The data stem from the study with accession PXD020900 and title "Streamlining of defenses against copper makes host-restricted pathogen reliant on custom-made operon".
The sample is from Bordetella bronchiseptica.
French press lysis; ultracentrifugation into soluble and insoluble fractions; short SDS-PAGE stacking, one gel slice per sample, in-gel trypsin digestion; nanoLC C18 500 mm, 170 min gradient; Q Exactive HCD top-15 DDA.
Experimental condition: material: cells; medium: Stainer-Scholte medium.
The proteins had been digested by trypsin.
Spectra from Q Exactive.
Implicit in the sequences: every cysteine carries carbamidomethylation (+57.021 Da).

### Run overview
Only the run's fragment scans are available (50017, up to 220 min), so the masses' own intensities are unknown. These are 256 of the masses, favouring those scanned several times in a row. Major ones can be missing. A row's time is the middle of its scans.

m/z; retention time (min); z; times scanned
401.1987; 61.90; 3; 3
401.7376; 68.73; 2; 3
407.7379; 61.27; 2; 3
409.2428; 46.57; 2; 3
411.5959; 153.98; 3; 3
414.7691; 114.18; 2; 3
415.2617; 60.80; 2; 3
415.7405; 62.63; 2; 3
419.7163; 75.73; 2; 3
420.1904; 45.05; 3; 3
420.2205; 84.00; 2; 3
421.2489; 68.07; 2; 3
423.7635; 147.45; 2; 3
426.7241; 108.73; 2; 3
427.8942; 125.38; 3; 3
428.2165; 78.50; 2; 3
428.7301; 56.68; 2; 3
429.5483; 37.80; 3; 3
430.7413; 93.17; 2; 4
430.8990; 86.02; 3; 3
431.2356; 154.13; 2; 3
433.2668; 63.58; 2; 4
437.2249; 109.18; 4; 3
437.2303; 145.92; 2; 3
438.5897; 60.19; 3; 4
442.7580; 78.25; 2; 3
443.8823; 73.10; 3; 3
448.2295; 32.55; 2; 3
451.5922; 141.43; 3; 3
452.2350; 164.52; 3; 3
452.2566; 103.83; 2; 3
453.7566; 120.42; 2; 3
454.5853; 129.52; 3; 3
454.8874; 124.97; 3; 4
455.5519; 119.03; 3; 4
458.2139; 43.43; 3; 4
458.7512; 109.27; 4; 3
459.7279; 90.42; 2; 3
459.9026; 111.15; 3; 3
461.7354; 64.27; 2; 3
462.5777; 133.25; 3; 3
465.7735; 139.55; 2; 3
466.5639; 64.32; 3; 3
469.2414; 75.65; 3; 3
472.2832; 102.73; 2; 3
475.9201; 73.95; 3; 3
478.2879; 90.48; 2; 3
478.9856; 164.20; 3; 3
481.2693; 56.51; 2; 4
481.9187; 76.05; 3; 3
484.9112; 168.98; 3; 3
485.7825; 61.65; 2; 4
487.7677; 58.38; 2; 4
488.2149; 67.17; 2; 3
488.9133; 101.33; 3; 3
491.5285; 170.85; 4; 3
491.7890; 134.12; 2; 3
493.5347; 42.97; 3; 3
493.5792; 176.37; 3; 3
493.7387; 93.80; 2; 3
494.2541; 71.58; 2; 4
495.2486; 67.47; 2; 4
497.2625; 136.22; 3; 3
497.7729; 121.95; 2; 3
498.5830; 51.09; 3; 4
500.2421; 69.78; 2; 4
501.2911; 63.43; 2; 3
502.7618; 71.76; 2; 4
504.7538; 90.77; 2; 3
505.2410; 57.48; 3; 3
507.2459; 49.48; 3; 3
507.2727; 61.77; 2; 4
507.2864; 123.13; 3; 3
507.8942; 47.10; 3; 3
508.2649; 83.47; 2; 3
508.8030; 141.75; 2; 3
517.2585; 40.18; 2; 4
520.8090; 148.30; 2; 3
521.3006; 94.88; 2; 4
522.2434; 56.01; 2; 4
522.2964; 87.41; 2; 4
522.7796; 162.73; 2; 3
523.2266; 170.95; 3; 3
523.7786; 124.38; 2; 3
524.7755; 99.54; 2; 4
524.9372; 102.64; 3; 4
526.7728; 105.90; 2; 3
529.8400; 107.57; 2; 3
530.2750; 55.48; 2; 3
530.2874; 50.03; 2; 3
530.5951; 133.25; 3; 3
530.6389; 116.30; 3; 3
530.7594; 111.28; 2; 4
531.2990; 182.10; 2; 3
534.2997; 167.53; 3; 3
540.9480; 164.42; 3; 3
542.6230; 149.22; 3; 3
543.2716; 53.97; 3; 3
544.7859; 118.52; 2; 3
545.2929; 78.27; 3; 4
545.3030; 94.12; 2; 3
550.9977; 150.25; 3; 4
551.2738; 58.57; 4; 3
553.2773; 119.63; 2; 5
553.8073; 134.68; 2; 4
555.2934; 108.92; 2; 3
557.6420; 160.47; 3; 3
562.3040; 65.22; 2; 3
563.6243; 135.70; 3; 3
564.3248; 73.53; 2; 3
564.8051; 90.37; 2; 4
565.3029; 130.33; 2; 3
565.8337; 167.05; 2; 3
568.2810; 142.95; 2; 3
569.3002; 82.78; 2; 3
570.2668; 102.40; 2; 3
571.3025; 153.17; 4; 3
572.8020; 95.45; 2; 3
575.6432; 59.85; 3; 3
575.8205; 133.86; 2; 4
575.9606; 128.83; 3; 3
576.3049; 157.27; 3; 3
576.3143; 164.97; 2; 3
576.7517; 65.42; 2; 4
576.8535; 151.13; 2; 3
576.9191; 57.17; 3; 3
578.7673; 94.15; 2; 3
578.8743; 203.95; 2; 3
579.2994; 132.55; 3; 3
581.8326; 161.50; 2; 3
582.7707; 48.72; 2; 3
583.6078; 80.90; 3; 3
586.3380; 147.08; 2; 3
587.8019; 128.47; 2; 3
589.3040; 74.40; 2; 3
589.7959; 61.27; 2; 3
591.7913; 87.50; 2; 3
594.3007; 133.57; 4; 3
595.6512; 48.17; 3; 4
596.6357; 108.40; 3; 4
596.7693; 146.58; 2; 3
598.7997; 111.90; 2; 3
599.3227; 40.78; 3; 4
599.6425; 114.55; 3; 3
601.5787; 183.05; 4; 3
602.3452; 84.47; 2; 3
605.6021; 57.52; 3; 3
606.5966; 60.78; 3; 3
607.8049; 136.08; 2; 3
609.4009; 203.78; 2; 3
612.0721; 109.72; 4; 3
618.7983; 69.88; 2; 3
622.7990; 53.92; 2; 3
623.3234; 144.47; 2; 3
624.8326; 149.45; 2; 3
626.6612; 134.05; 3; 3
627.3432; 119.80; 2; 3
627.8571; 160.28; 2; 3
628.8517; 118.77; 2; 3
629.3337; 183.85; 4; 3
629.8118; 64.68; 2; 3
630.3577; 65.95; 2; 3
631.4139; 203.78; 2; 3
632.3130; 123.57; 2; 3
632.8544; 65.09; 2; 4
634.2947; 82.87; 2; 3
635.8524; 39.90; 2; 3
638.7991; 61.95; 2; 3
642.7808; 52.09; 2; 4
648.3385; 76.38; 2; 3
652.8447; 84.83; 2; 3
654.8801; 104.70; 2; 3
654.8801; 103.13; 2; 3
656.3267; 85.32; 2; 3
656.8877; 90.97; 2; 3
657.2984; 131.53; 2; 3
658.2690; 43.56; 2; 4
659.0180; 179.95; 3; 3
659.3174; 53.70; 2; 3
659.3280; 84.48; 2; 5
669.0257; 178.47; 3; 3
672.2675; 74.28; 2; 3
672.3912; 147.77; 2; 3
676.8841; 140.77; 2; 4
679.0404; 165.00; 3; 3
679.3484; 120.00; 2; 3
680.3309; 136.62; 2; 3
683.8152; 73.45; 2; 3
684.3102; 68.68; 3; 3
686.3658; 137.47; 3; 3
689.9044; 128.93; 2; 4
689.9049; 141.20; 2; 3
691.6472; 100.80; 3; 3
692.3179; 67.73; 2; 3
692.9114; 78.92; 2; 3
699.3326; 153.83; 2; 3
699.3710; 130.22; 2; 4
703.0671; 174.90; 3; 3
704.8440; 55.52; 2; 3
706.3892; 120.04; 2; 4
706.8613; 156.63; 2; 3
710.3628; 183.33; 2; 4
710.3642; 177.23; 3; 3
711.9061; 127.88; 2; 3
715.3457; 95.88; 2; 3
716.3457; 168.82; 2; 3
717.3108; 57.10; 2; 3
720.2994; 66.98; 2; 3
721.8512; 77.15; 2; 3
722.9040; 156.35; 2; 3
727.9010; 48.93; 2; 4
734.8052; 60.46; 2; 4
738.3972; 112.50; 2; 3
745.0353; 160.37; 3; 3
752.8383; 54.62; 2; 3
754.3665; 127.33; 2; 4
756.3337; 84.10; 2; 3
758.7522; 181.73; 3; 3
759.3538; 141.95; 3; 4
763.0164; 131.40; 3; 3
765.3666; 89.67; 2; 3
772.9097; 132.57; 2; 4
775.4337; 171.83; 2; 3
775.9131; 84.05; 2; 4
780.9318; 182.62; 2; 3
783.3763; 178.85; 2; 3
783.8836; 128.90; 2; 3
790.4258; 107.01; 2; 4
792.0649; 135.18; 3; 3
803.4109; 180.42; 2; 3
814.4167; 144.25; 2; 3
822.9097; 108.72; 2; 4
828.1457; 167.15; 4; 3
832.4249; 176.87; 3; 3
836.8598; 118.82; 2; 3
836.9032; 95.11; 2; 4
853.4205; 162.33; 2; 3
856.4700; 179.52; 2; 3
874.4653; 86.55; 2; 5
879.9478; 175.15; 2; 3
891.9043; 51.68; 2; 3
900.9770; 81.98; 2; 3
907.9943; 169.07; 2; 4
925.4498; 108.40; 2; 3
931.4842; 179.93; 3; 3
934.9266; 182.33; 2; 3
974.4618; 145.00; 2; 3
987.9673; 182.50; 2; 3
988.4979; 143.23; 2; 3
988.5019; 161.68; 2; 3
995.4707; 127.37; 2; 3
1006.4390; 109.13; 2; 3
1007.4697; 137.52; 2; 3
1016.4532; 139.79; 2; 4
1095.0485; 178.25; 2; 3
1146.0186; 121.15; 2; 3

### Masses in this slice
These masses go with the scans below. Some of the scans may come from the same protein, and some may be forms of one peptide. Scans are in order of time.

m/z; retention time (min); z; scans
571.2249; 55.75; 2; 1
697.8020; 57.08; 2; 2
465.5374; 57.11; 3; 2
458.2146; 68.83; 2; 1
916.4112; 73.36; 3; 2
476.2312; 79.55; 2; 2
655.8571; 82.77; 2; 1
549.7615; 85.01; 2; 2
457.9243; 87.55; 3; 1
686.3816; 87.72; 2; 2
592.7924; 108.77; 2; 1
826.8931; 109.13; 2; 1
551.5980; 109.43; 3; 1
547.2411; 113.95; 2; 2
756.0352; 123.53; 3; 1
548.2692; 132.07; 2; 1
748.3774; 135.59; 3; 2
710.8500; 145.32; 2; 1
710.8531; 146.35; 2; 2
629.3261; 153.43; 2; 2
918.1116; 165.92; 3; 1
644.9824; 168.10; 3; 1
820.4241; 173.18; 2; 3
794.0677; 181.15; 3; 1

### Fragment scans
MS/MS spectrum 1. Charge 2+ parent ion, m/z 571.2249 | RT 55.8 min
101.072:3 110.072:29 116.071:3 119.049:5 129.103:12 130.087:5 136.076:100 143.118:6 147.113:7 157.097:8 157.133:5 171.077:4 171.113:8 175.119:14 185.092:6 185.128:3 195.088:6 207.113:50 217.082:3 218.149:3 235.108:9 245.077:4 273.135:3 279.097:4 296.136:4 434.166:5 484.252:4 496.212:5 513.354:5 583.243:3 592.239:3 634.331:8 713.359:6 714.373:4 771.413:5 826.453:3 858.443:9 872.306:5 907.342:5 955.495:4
Marked peaks: 136.076 = imm(Y); 207.113 = a2+; 110.072 = imm(H); 235.108 = b2+; 195.088 = internal GH; 907.342 = y8+; 434.166 = y3+; 296.136 = internal TGH; 245.077 = internal DE; 279.097 = y2-H2O+; 217.082 = internal DE-CO; 592.239 = y5+
Hits:
1. AYDEATGHYD (prob. 25%)
2. something else (prob. 75%)

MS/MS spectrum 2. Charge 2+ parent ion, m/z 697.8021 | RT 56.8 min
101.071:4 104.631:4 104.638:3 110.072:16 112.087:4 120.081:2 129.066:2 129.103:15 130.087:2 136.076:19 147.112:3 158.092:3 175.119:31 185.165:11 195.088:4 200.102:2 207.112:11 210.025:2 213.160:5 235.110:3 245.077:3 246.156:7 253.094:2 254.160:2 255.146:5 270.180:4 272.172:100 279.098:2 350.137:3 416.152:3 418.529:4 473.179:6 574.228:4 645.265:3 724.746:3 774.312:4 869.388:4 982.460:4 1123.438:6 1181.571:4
Marked peaks: 272.172 = y2+; 175.119 = y1+; 136.076 = imm(Y); 110.072 = imm(H); 207.112 = a2+; 473.179 = internal GHYD; 1123.438 = b10+; 255.146 = y2-NH3+; 112.087 = imm(R-NH3); 195.088 = internal GH; 350.137 = b3+; 235.110 = b2+; 245.077 = internal DE; 158.092 = y1-NH3+; 279.098 = internal YD
Hits:
1. AYDEATGHYDPR (prob. 90%)

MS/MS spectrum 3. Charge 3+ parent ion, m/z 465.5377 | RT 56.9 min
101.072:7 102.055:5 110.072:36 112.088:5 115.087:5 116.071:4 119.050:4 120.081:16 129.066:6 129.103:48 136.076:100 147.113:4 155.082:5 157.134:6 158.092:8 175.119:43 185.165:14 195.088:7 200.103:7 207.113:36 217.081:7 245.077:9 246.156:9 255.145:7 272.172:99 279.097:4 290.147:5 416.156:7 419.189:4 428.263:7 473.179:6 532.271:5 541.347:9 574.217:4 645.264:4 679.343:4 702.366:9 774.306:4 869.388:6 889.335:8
Marked peaks: 136.076 = imm(Y); 272.172 = y2+; 175.119 = y1+; 207.113 = a2+; 110.072 = imm(H); 245.077 = internal DE; 158.092 = y1-NH3+; 217.081 = internal DE-CO; 195.088 = internal GH; 255.145 = y2-NH3+; 416.156 = internal HYD; 473.179 = internal GHYD; 112.088 = imm(R-NH3); 102.055 = imm(E); 279.097 = internal YD
Hits:
1. AYDEATGHYDPR (prob. 60%)
2. something else (prob. 40%)

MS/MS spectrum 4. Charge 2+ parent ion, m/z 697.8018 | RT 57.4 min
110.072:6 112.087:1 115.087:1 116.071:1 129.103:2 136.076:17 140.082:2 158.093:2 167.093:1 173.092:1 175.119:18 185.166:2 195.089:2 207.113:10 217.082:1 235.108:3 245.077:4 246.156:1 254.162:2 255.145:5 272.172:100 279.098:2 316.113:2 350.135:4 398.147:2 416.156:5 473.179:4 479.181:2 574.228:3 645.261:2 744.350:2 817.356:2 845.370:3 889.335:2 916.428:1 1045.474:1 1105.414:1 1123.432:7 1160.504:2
Same precursor as scan 2. Recurring here: scan 2's b2+, b3+, b10+, y1+ and y2+.
Marked peaks: 272.172 = y2+; 175.119 = y1+; 136.076 = imm(Y); 207.113 = a2+; 1123.432 = b10+; 110.072 = imm(H); 255.145 = y2-NH3+; 416.156 = internal HYD; 350.135 = b3+; 245.077 = internal DE; 473.179 = internal GHYD; 235.108 = b2+; 195.089 = internal GH; 316.113 = internal DEA; 279.098 = internal YD; 744.350 = y6+; 254.162 = y2-H2O+; 158.093 = y1-NH3+; 1160.504 = y10+; 479.181 = b4+; 112.087 = imm(R-NH3); 167.093 = internal GH-CO; 217.082 = internal DE-CO; 916.428 = y8+; 1105.414 = b10-H2O+; 1045.474 = y9+; 173.092 = internal AT
Hits:
1. AYDEATGHYDPR (prob. 99%)

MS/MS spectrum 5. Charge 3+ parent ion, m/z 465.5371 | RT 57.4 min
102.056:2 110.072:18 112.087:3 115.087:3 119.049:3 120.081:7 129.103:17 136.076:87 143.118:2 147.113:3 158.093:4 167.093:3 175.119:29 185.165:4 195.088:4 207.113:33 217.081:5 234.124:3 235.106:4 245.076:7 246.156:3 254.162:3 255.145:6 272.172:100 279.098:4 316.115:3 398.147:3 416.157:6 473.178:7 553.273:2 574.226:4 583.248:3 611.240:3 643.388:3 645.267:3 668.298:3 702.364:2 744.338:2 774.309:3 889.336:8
The same neutral mass as scan 2, in a different charge state. The peaks in common include scan 2's b2+, y1+ and y2+.
Marked peaks: 272.172 = y2+; 136.076 = imm(Y); 207.113 = a2+; 175.119 = y1+; 110.072 = imm(H); 245.076 = internal DE; 473.178 = internal GHYD; 255.145 = y2-NH3+; 416.157 = internal HYD; 217.081 = internal DE-CO; 279.098 = internal YD; 195.088 = internal GH; 158.093 = y1-NH3+; 235.106 = b2+; 254.162 = y2-H2O+; 167.093 = internal GH-CO; 112.087 = imm(R-NH3); 316.115 = internal DEA; 102.056 = imm(E); 744.338 = y6+
Hits:
1. AYDEATGHYDPR (prob. 90%)

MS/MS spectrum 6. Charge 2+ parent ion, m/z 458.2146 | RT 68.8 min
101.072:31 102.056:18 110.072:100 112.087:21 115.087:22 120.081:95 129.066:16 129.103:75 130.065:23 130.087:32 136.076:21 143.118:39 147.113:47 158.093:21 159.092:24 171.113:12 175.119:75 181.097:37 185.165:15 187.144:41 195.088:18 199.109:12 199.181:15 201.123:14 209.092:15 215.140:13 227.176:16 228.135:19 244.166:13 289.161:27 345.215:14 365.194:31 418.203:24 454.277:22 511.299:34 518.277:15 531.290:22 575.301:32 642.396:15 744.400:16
Marked peaks: no assignments
Hits: not identified

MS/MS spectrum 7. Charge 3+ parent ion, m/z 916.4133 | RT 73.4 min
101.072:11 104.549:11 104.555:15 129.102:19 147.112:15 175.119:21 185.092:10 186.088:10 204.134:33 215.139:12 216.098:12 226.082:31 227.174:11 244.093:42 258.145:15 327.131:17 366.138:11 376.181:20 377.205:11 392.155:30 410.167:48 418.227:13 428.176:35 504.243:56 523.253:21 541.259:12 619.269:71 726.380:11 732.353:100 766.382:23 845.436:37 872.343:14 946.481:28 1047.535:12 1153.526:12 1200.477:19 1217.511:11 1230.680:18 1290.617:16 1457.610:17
Marked peaks: no assignments
Hits: none found

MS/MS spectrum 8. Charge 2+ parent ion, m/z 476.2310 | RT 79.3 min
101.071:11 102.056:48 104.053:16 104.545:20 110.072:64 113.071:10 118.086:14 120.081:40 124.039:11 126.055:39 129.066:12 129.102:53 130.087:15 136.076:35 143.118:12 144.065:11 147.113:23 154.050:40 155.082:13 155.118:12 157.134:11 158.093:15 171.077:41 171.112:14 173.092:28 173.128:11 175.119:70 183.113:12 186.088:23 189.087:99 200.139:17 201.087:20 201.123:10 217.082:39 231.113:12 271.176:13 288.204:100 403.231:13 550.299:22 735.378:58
Marked peaks: 288.204 = y2+; 189.087 = a2+; 175.119 = y1+; 735.378 = y6+; 102.056 = imm(E); 120.081 = imm(F); 217.082 = b2+; 186.088 = internal GQ; 550.299 = y4+; 158.093 = y1-NH3+; 403.231 = y3+; 271.176 = y2-NH3+; 101.071 = imm(Q)
Hits:
1. SEGQFDLR (prob. 99%)

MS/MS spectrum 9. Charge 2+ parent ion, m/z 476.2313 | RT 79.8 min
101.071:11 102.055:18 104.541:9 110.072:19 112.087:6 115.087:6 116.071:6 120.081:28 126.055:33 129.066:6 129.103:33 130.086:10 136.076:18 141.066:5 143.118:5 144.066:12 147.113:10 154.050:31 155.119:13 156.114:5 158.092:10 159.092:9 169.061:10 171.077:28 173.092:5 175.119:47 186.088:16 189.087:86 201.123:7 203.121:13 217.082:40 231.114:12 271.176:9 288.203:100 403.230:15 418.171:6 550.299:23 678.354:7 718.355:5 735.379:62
The same precursor as scan 8. Shared peaks include that scan's b2+, y1+, y2+, y3+, y4+ and y6+.
Marked peaks: 288.203 = y2+; 189.087 = a2+; 735.379 = y6+; 175.119 = y1+; 217.082 = b2+; 120.081 = imm(F); 550.299 = y4+; 102.055 = imm(E); 186.088 = internal GQ; 403.230 = y3+; 101.071 = imm(Q); 158.092 = y1-NH3+; 271.176 = y2-NH3+; 678.354 = y5+; 112.087 = imm(R-NH3); 718.355 = y6-NH3+
Hits:
1. SEGQFDLR (prob. 99%)

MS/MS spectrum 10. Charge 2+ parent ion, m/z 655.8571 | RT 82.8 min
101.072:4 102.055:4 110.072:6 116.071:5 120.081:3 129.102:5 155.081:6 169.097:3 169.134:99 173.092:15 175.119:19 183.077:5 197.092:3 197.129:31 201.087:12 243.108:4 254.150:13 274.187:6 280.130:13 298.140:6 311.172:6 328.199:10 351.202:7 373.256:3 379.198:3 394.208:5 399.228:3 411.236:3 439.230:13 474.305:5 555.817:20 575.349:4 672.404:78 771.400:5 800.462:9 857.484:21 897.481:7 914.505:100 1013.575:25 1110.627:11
Marked peaks: 914.505 = y9+; 169.134 = internal PV-CO; 672.404 = y6+; 197.129 = internal PV; 1013.575 = y10+; 857.484 = y8+; 555.817 = y11++; 175.119 = y1+; 173.092 = a2+; 280.130 = b3-H2O+; 254.150 = internal PVG; 439.230 = internal PVGGQ; 201.087 = b2+; 1110.627 = y11+; 800.462 = y7+; 897.481 = y9-NH3+; 274.187 = y2+; 311.172 = internal PVGG; 298.140 = b3+; 183.077 = b2-H2O+; 474.305 = y4+; 101.072 = imm(Q); 243.108 = internal GGQ; 102.055 = a1+; 575.349 = y5+; 379.198 = b4-H2O+; 169.097 = internal AP; 373.256 = y3+
Hits:
1. EAPVGGQPTTVVR (prob. 99%)

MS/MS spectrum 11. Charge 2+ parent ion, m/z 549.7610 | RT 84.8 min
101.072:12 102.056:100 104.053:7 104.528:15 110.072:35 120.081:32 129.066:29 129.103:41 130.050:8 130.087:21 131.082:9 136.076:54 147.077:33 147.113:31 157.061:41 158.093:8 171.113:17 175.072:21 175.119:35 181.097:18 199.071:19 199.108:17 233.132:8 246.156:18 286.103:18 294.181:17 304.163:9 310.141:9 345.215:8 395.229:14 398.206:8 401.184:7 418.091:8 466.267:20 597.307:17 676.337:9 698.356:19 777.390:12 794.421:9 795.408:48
Marked peaks: 102.056 = imm(E); 795.408 = y7+; 129.103 = y1-H2O+; 157.061 = b2-H2O+; 147.077 = a2+; 120.081 = imm(F); 147.113 = y1+; 175.072 = b2+; 130.087 = y1-NH3+; 466.267 = y4+; 698.356 = y6+; 181.097 = internal PT-H2O; 286.103 = b3-H2O+; 294.181 = y2+; 597.307 = y5+; 171.113 = internal PT-CO; 199.108 = internal PT; 395.229 = y3+; 398.206 = y7++; 104.053 = imm(M); 401.184 = internal PTMA
Hits:
1. SSEPTMATFK (prob. 99%)

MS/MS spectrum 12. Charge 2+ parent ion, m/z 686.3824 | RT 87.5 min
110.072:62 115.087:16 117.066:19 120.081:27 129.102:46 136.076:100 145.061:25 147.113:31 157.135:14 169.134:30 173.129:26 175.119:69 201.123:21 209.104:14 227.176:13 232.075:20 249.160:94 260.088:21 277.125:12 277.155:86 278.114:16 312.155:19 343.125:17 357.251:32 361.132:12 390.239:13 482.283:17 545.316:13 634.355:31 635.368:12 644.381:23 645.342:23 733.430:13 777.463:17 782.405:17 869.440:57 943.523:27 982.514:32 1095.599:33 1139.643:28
Marked peaks: 136.076 = imm(Y); 249.160 = a2+; 277.155 = b2+; 175.119 = y1+; 110.072 = imm(H); 869.440 = y7+; 1095.599 = y9+; 982.514 = y8+; 173.129 = internal LS-CO; 645.342 = y5+; 201.123 = internal LS; 482.283 = y4+; 782.405 = y6+; 209.104 = internal HA; 227.176 = internal IL; 390.239 = b3+
Hits:
1. YILLSHYHAVR (prob. 99%)

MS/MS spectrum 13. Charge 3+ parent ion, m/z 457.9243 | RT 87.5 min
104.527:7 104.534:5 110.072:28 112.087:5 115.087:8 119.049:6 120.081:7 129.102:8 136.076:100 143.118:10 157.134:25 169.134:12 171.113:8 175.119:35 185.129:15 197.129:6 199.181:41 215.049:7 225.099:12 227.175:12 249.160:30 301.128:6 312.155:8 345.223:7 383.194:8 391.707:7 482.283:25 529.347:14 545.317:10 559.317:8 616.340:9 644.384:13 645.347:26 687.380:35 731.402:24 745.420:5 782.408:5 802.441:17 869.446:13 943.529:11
The same neutral mass as scan 12, in a different charge state and at about the same time. Recurring here: scan 12's y1+, y4+, y5+, y6+ and y7+.
Marked peaks: 136.076 = imm(Y); 199.181 = internal IL-CO; 175.119 = y1+; 249.160 = a2+; 110.072 = imm(H); 645.347 = y5+; 482.283 = y4+; 869.446 = y7+; 227.175 = internal IL; 225.099 = internal SH; 143.118 = internal AV-CO; 171.113 = internal AV; 383.194 = y6-NH3++; 391.707 = y6++; 345.223 = y3+; 301.128 = internal HY; 782.408 = y6+; 112.087 = imm(R-NH3)
Hits:
1. YILLSHYHAVR (prob. 99%)

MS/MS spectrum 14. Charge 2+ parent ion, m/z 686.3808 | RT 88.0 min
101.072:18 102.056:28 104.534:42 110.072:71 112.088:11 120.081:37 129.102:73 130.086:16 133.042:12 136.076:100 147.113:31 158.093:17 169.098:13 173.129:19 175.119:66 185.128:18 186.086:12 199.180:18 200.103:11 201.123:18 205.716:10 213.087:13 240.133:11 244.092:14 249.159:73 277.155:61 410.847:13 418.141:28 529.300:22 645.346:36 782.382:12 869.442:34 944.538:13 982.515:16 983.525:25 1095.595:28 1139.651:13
The same precursor as scan 12. Shared peaks include that scan's b2+, y1+, y5+, y7+, y8+ and y9+.
Marked peaks: 136.076 = imm(Y); 249.159 = a2+; 110.072 = imm(H); 175.119 = y1+; 277.155 = b2+; 645.346 = y5+; 869.442 = y7+; 1095.595 = y9+; 173.129 = internal LS-CO; 201.123 = internal LS; 158.093 = y1-NH3+; 982.515 = y8+; 112.088 = imm(R-NH3)
Hits:
1. YILLSHYHAVR (prob. 99%)

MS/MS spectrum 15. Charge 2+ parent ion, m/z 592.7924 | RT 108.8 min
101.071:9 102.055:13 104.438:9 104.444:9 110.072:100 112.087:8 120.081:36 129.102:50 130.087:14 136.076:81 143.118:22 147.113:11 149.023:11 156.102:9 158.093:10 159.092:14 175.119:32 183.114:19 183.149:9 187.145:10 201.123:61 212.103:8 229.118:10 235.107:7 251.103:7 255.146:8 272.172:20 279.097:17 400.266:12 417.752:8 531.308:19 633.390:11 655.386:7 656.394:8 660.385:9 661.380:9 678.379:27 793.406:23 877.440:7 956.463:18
Marked peaks: 136.076 = imm(Y); 201.123 = a2+; 120.081 = imm(F); 175.119 = y1+; 678.379 = y5+; 793.406 = y6+; 272.172 = y2+; 531.308 = y4+; 956.463 = y7+; 279.097 = internal YD; 102.055 = a1+; 400.266 = y3+; 229.118 = b2+; 158.093 = y1-NH3+; 255.146 = y2-NH3+; 112.087 = imm(R-NH3); 251.103 = internal YD-CO
Hits:
1. EVYDFMKPR (prob. 99%)

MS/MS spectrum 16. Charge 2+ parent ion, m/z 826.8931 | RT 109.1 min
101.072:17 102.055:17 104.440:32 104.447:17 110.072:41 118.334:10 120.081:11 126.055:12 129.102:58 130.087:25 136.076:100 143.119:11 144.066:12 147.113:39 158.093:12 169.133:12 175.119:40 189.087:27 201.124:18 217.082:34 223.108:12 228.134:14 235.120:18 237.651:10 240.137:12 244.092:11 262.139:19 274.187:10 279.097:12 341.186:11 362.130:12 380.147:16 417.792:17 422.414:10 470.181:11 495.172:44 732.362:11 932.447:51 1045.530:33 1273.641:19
Marked peaks: 136.076 = imm(Y); 129.102 = y1-H2O+; 932.447 = y8+; 495.172 = b4+; 147.113 = y1+; 217.082 = b2+; 1045.530 = y9+; 189.087 = a2+; 130.087 = y1-NH3+; 1273.641 = y11+; 262.139 = y2+; 102.055 = imm(E); 101.072 = imm(Q); 380.147 = b3+; 279.097 = internal YD; 362.130 = b3-H2O+; 732.362 = y6+; 244.092 = internal QD
Hits:
1. DTYDLIAERGEQDK (prob. 99%)

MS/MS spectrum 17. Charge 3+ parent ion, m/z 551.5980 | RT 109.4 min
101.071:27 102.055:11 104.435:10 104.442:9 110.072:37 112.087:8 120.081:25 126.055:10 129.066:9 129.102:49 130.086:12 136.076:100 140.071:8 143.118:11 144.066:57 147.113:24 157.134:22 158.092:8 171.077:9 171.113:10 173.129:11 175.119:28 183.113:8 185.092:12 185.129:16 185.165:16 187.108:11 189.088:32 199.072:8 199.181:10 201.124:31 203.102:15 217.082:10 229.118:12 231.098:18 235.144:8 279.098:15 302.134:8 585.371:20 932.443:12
The same neutral mass as scan 16, at another charge and at about the same time. Shared peaks include that scan's b2+, y1+ and y8+.
Marked peaks: 136.076 = imm(Y); 129.102 = y1-H2O+; 189.088 = a2+; 101.071 = imm(Q); 147.113 = y1+; 932.443 = y8+; 130.086 = y1-NH3+; 102.055 = imm(E); 217.082 = b2+; 199.072 = b2-H2O+; 112.087 = imm(R-NH3)
Hits:
1. DTYDLIAERGEQDK (prob. 60%)
2. something else (prob. 40%)

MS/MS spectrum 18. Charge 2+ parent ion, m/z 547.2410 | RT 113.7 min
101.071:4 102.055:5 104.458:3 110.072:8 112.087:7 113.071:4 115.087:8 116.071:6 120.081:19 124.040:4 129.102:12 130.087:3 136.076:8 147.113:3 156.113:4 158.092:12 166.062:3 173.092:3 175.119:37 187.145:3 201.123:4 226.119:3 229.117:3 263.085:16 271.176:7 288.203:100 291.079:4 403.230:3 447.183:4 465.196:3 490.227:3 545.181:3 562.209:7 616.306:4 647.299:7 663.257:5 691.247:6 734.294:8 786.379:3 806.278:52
Marked peaks: no assignments
Hits: no reliable match

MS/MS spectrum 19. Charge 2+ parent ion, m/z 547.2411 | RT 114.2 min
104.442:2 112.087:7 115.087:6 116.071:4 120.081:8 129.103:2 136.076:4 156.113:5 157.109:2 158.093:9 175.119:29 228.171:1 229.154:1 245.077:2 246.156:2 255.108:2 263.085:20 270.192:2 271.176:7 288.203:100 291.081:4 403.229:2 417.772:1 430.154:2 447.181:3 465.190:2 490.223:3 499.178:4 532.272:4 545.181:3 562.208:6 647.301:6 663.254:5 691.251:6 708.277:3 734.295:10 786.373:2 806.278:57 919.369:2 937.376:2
Marked peaks: no assignments
Hits: no peptide assigned

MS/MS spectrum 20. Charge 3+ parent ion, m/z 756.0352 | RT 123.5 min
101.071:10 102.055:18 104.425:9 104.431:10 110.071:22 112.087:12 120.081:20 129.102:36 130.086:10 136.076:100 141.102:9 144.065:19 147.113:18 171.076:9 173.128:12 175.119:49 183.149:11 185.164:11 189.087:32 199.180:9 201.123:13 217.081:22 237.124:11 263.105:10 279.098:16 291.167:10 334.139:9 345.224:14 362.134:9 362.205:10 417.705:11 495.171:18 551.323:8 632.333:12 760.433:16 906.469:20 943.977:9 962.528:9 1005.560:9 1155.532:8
Against scan 16, the neutral mass is about 613.31 Da heavier. Recurring here: scan 16's b2+ and b4+. Moved by the same mass: that scan's y1+ to 760.433 (y7+ here).
Marked peaks: 136.076 = imm(Y); 175.119 = y1+; 189.087 = a2+; 217.081 = b2+; 495.171 = b4+; 102.055 = imm(E); 279.098 = internal YD; 760.433 = y7+; 345.224 = y3+; 112.087 = imm(R-NH3); 632.333 = y6+; 101.071 = imm(Q); 943.977 = y17++; 362.134 = b3-H2O+
Hits:
1. DTYDLIAERGEQDKASEIGR (prob. 90%)

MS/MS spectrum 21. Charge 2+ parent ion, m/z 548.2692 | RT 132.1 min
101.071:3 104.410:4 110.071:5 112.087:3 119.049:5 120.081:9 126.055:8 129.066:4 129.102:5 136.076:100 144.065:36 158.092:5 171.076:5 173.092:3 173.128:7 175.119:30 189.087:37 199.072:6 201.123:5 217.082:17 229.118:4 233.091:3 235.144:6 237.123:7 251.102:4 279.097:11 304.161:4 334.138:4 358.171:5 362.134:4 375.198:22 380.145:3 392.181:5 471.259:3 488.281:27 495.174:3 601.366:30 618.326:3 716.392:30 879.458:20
Against scan 16, the neutral mass is about 557.25 Da lighter. Shared peaks include scan 16's b2+, b3+ and b4+. Moved by the same mass: that scan's y6+ to 175.119 (y1+ here), y8+ to 375.198 (y3+ here), y9+ to 488.281 (y4+ here), y11+ to 716.392 (y6+ here).
Marked peaks: 136.076 = imm(Y); 189.087 = a2+; 175.119 = y1+; 601.366 = y5+; 716.392 = y6+; 488.281 = y4+; 375.198 = y3+; 879.458 = y7+; 217.082 = b2+; 279.097 = internal YD; 199.072 = b2-H2O+; 358.171 = y3-NH3+; 158.092 = y1-NH3+; 392.181 = internal YDL; 201.123 = internal DL-CO; 251.102 = internal YD-CO; 362.134 = b3-H2O+; 304.161 = y2+; 229.118 = internal DL; 495.174 = b4+; 471.259 = y4-NH3+; 380.145 = b3+; 112.087 = imm(R-NH3)
Hits:
1. DTYDLIAER (prob. 99%)

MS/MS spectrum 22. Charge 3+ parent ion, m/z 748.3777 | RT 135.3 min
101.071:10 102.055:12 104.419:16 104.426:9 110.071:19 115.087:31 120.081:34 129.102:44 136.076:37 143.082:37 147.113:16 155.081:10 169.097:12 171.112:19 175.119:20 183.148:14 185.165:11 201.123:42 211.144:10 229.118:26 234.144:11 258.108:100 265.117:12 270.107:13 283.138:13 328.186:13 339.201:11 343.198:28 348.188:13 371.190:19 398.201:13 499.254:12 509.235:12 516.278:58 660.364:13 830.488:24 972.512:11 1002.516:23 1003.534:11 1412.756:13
Marked peaks: 258.108 = b3+; 516.278 = y5+; 129.102 = y1-H2O+; 201.123 = internal DI-CO; 143.082 = b2+; 120.081 = imm(F); 115.087 = a2+; 343.198 = a4+; 229.118 = internal DI; 1002.516 = y9+; 171.112 = internal VA; 371.190 = b4+; 147.113 = y1+; 183.148 = internal PL-CO; 328.186 = internal DIV; 270.107 = internal PGD; 348.188 = y3+; 398.201 = internal PGDK; 283.138 = internal PAN; 499.254 = y5-NH3+; 169.097 = internal PA; 102.055 = imm(E); 234.144 = y2+; 155.081 = internal PG; 211.144 = internal PL
Hits:
1. AADIVASSPGDKEPLFEPANSK (prob. 90%)

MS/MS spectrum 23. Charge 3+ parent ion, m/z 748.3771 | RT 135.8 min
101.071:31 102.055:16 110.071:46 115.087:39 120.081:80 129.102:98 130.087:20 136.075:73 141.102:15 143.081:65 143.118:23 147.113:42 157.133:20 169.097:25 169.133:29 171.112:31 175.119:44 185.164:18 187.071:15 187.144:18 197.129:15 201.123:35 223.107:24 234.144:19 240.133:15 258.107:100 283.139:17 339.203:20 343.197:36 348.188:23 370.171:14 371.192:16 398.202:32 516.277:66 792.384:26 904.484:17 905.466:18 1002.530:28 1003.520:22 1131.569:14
Same precursor as scan 22. Shared peaks include scan 22's b2+, b3+, b4+, y1+, y2+, y3+, y5+ and y9+.
Marked peaks: 258.107 = b3+; 129.102 = y1-H2O+; 120.081 = imm(F); 516.277 = y5+; 143.081 = b2+; 147.113 = y1+; 115.087 = a2+; 343.197 = a4+; 398.202 = internal PGDK; 171.112 = internal VA; 1002.530 = y9+; 792.384 = y7+; 169.097 = internal PA; 143.118 = internal VA-CO; 348.188 = y3+; 130.087 = y1-NH3+; 234.144 = y2+; 905.466 = y8+; 283.139 = internal PAN; 371.192 = b4+; 102.055 = imm(E); 187.071 = internal AD; 141.102 = internal PA-CO; 370.171 = internal PANS; 1131.569 = y10+
Hits:
1. AADIVASSPGDKEPLFEPANSK (prob. 99%)

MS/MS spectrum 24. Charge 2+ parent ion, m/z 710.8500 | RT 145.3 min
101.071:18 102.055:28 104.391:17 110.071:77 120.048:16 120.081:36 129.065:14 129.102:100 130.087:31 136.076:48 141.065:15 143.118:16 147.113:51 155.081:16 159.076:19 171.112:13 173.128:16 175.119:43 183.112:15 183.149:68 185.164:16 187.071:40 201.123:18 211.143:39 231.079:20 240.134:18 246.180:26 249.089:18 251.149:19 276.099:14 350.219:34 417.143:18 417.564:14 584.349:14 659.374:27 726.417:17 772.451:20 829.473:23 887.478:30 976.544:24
Marked peaks: 129.102 = y1-H2O+; 147.113 = y1+; 187.071 = b2+; 130.087 = y1-NH3+; 887.478 = y8+; 102.055 = imm(E); 659.374 = y6+; 246.180 = y2+; 772.451 = y7+; 159.076 = a2+; 417.143 = b4-H2O+
Hits:
1. GEM(ox)TVDLGNLEVK (prob. 99%)

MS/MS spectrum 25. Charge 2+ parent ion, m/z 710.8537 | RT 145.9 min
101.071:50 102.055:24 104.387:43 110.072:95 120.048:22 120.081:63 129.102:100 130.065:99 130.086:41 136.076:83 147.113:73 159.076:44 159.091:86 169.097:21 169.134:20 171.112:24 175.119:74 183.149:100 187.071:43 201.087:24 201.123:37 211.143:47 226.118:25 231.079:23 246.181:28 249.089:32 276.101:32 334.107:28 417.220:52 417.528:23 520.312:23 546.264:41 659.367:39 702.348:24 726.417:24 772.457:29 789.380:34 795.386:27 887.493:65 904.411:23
The same precursor as scan 24. Shared peaks include scan 24's b2+, y1+, y2+, y6+, y7+ and y8+.
Marked peaks: 129.102 = y1-H2O+; 147.113 = y1+; 887.493 = y8+; 159.076 = a2+; 187.071 = b2+; 130.086 = y1-NH3+; 659.367 = y6+; 772.457 = y7+; 334.107 = b3+; 246.181 = y2+; 102.055 = imm(E); 702.348 = prec-NH3++
Hits:
1. GEM(ox)TVDLGNLEVK (prob. 99%)

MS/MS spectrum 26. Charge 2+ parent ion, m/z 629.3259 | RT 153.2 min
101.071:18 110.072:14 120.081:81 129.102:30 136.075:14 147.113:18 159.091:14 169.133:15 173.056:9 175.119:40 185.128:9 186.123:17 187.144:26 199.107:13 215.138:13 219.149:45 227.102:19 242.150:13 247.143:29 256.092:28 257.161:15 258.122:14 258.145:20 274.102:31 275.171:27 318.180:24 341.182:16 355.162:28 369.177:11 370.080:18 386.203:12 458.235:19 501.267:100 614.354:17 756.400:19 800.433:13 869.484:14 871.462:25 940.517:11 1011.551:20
Marked peaks: 501.267 = y4+; 274.102 = b3+; 129.102 = y1-H2O+; 355.162 = internal PEQ; 256.092 = b3-H2O+; 275.171 = y2+; 871.462 = y7+; 258.145 = y2-NH3+; 101.071 = imm(Q); 147.113 = y1+; 614.354 = y5+; 257.161 = y2-H2O+; 159.091 = imm(W); 800.433 = y6+; 386.203 = y3-H2O+; 369.177 = b4-H2O+; 173.056 = b2+
Hits:
1. GDTIAWLPEQK (prob. 99%)
Probable second peptide in the scan: FVAALQGLPADR [z=2] - 175.119 = y1+; 247.143 = b2+; 318.180 = b3+; 458.235 = y4+; 756.400 = y7+; 869.484 = y8+; 940.517 = y9+; 1011.551 = y10+

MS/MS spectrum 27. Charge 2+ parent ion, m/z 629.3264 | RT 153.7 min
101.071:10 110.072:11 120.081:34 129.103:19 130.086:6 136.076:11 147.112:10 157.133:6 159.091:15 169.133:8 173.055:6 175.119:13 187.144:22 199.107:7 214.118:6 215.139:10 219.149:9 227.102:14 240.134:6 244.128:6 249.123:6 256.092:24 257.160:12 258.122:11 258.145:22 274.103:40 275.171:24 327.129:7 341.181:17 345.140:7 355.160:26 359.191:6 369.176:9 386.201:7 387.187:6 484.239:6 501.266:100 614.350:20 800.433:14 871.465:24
The same precursor as scan 26. The peaks in common include scan 26's b2+, b3+, y1+, y2+, y4+, y5+, y6+ and y7+.
Marked peaks: 501.266 = y4+; 274.103 = b3+; 355.160 = internal PEQ; 871.465 = y7+; 275.171 = y2+; 256.092 = b3-H2O+; 187.144 = internal TI-CO; 258.145 = y2-NH3+; 614.350 = y5+; 129.103 = y1-H2O+; 159.091 = imm(W); 800.433 = y6+; 227.102 = internal PE; 257.160 = y2-H2O+; 258.122 = internal AW; 147.112 = y1+; 101.071 = imm(Q); 215.139 = internal TI; 369.176 = b4-H2O+; 386.201 = y3-H2O+; 199.107 = internal PE-CO; 484.239 = y4-NH3+; 173.055 = b2+; 359.191 = a4+; 387.187 = b4+; 130.086 = y1-NH3+
Hits:
1. GDTIAWLPEQK (prob. 99%)

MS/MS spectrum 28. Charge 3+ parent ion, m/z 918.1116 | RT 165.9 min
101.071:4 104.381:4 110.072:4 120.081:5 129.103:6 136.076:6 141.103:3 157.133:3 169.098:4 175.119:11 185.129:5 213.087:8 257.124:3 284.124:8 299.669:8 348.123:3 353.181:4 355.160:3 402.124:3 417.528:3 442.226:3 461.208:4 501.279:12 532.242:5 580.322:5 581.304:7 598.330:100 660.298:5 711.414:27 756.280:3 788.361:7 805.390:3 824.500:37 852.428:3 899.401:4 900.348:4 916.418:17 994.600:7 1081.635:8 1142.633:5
Marked peaks: no assignments
Hits: unknown

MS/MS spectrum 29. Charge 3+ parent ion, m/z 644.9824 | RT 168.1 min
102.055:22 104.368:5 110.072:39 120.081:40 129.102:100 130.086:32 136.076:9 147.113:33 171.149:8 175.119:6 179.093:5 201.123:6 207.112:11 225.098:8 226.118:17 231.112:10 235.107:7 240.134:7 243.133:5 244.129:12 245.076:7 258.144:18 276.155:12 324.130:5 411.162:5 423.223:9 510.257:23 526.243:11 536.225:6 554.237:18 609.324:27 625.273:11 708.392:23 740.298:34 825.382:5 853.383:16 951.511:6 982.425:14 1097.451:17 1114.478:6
Marked peaks: 129.102 = y1-H2O+; 120.081 = imm(F); 110.072 = imm(H); 740.298 = b7+; 147.113 = y1+; 130.086 = y1-NH3+; 609.324 = y5+; 708.392 = y6+; 510.257 = y4+; 102.055 = imm(E); 554.237 = b5+; 258.144 = y2-H2O+; 1097.451 = b10+; 853.383 = b8+; 982.425 = b9+; 244.129 = internal DK; 276.155 = y2+; 526.243 = a5+; 625.273 = b6+; 207.112 = internal SF-CO; 231.112 = a2+; 423.223 = y3+; 225.098 = internal SH; 245.076 = internal ED; 235.107 = internal SF; 536.225 = b5-H2O+; 951.511 = y8+; 324.130 = internal HAD; 411.162 = internal SHAD; 243.133 = internal LE
Hits:
1. (pyro)-QFASHADLEDKVVSFEK (prob. 99%)

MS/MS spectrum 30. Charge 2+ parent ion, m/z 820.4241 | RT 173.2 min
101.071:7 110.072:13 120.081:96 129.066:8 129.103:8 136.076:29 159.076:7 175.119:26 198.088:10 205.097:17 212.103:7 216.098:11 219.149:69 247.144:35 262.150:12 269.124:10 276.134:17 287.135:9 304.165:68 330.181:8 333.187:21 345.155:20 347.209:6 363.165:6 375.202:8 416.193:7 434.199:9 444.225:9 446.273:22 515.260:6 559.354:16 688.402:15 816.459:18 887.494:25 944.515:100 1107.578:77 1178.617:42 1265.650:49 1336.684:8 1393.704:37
Marked peaks: 944.515 = y9+; 120.081 = imm(F); 1107.578 = y10+; 219.149 = a2+; 304.165 = b3+; 1265.650 = y12+; 1178.617 = y11+; 1393.704 = y14+; 247.144 = b2+; 136.076 = imm(Y); 175.119 = y1+; 887.494 = y8+; 446.273 = y4+; 333.187 = y3+; 816.459 = y7+; 205.097 = internal FG; 276.134 = internal FGA; 559.354 = y5+; 688.402 = y6+; 262.150 = y2+; 216.098 = internal GAS; 198.088 = internal GAS-H2O; 287.135 = internal GASA; 444.225 = b5-H2O+; 129.066 = internal GA; 1336.684 = y13+; 375.202 = b4+; 101.071 = imm(Q); 159.076 = internal AS; 515.260 = b6-H2O+; 347.209 = a4+; 363.165 = internal FGAS
Hits:
1. VFGASAYGAQEILASR (prob. 99%)

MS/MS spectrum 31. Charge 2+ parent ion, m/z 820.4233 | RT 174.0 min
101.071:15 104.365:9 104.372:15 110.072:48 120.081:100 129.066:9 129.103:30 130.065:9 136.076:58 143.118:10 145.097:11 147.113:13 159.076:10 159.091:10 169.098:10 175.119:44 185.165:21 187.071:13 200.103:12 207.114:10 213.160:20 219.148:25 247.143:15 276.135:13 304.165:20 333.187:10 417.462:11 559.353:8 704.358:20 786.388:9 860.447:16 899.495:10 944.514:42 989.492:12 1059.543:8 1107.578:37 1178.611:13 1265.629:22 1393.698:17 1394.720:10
Same precursor as scan 30. The peaks in common include that scan's y1+, y3+, y5+, y9+, y10+, y11+, y12+ and y14+.
Marked peaks: 120.081 = imm(F); 136.076 = imm(Y); 175.119 = y1+; 944.514 = y9+; 1107.578 = y10+; 219.148 = a2+; 1265.629 = y12+; 304.165 = b3+; 1393.698 = y14+; 101.071 = imm(Q); 247.143 = b2+; 1178.611 = y11+; 276.135 = internal FGA; 200.103 = internal AQ; 333.187 = y3+; 159.076 = internal AS; 129.066 = internal GA; 559.353 = y5+
Hits:
1. VFGASAYGAQEILASR (prob. 99%)

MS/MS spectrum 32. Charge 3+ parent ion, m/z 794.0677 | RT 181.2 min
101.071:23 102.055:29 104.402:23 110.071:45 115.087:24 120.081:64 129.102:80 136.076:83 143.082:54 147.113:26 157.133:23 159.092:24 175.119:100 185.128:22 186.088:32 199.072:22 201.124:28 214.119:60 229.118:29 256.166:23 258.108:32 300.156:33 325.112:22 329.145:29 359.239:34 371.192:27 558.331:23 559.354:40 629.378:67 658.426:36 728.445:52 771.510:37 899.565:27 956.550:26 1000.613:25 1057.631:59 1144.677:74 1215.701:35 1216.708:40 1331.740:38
Marked peaks: 175.119 = y1+; 629.378 = y6+; 728.445 = y7+; 110.071 = imm(H); 102.055 = a1+; 956.550 = y9+; 101.071 = imm(Q); 558.331 = y5+; 199.072 = b2-H2O+
Hits:
1. ESGNLDSAIRDHEDIVAALAQR (prob. 60%)
2. something else (prob. 40%)
Probable second peptide in the scan: AALDASGTQIVTVAIR [z=2] - 143.082 = b2+; 256.166 = b3+; 359.239 = y3+; 371.192 = b4+; 559.354 = y5+; 658.426 = y6+; 771.510 = y7+; 899.565 = y8+; 1000.613 = y9+; 1057.631 = y10+; 1144.677 = y11+; 1215.701 = y12+

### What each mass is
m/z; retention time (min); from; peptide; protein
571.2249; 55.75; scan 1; AYDEATGHYD (only a guess); Metallo-beta-lactamase domain protein (A0ABR4RNL4), if the peptide is right
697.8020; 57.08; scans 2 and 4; AYDEATGHYDPR; Metallo-beta-lactamase domain protein (A0ABR4RNL4)
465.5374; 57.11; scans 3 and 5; AYDEATGHYDPR; Metallo-beta-lactamase domain protein (A0ABR4RNL4)
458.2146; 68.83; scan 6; no label; -
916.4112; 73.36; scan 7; no label; -
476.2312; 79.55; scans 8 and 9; SEGQFDLR; N-acetyltransferase YedL (A0ABR4RAX8)
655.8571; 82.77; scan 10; EAPVGGQPTTVVR; N-acetyltransferase YedL (A0ABR4RAX8)
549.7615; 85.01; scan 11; SSEPTMATFK; N-acetyltransferase YedL (A0ABR4RAX8)
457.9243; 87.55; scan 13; YILLSHYHAVR; Metallo-beta-lactamase domain protein (A0ABR4RNL4)
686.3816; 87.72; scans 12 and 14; YILLSHYHAVR; Metallo-beta-lactamase domain protein (A0ABR4RNL4)
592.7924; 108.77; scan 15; EVYDFMKPR; Metallo-beta-lactamase domain protein (A0ABR4RNL4)
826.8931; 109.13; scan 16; DTYDLIAERGEQDK; Metallo-beta-lactamase domain protein (A0ABR4RNL4)
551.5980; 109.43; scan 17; DTYDLIAERGEQDK (uncertain); Metallo-beta-lactamase domain protein (A0ABR4RNL4), if the peptide is right
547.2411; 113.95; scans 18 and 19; no label; -
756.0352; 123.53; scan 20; DTYDLIAERGEQDKASEIGR; Metallo-beta-lactamase domain protein (A0ABR4RNL4)
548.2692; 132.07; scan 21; DTYDLIAER; Metallo-beta-lactamase domain protein (A0ABR4RNL4)
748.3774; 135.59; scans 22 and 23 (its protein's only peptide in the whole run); AADIVASSPGDKEPLFEPANSK; paaH (rests on one peptide)
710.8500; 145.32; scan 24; GEM(ox)TVDLGNLEVK; Metallo-beta-lactamase domain protein (A0ABR4RNL4)
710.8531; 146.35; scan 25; GEM(ox)TVDLGNLEVK; Metallo-beta-lactamase domain protein (A0ABR4RNL4)
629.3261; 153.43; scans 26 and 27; GDTIAWLPEQK; Metallo-beta-lactamase domain protein (A0ABR4RNL4)
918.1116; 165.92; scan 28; no label; -
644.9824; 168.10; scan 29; (pyro)-QFASHADLEDKVVSFEK; Metallo-beta-lactamase domain protein (A0ABR4RNL4)
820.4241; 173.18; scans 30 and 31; VFGASAYGAQEILASR; Metallo-beta-lactamase domain protein (A0ABR4RNL4)
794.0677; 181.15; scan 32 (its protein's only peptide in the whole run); ESGNLDSAIRDHEDIVAALAQR (uncertain); GntR-family transcriptional regulator (A0A0H3LRF3), if the peptide is right (rests on one peptide)

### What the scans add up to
- Scans 2, 4, 5, 12, 13, 14, 15, 16, 20, 21, 24, 25, 26, 27, 29, 30 and 31: 10 peptides of Metallo-beta-lactamase domain protein (L490_0647, A0ABR4RNL4). These scans cover residues 4-20, 74-120, 144-156, 167-177, 264-272 and 290-301 of its 317 residues. Scans 1, 3 and 17 may belong here too.
- Scans 8, 9, 10 and 11: 3 peptides of N-acetyltransferase YedL (L490_1137, A0ABR4RAX8). These scans cover residues 108-115, 144-156 and 185-194 of its 238 residues.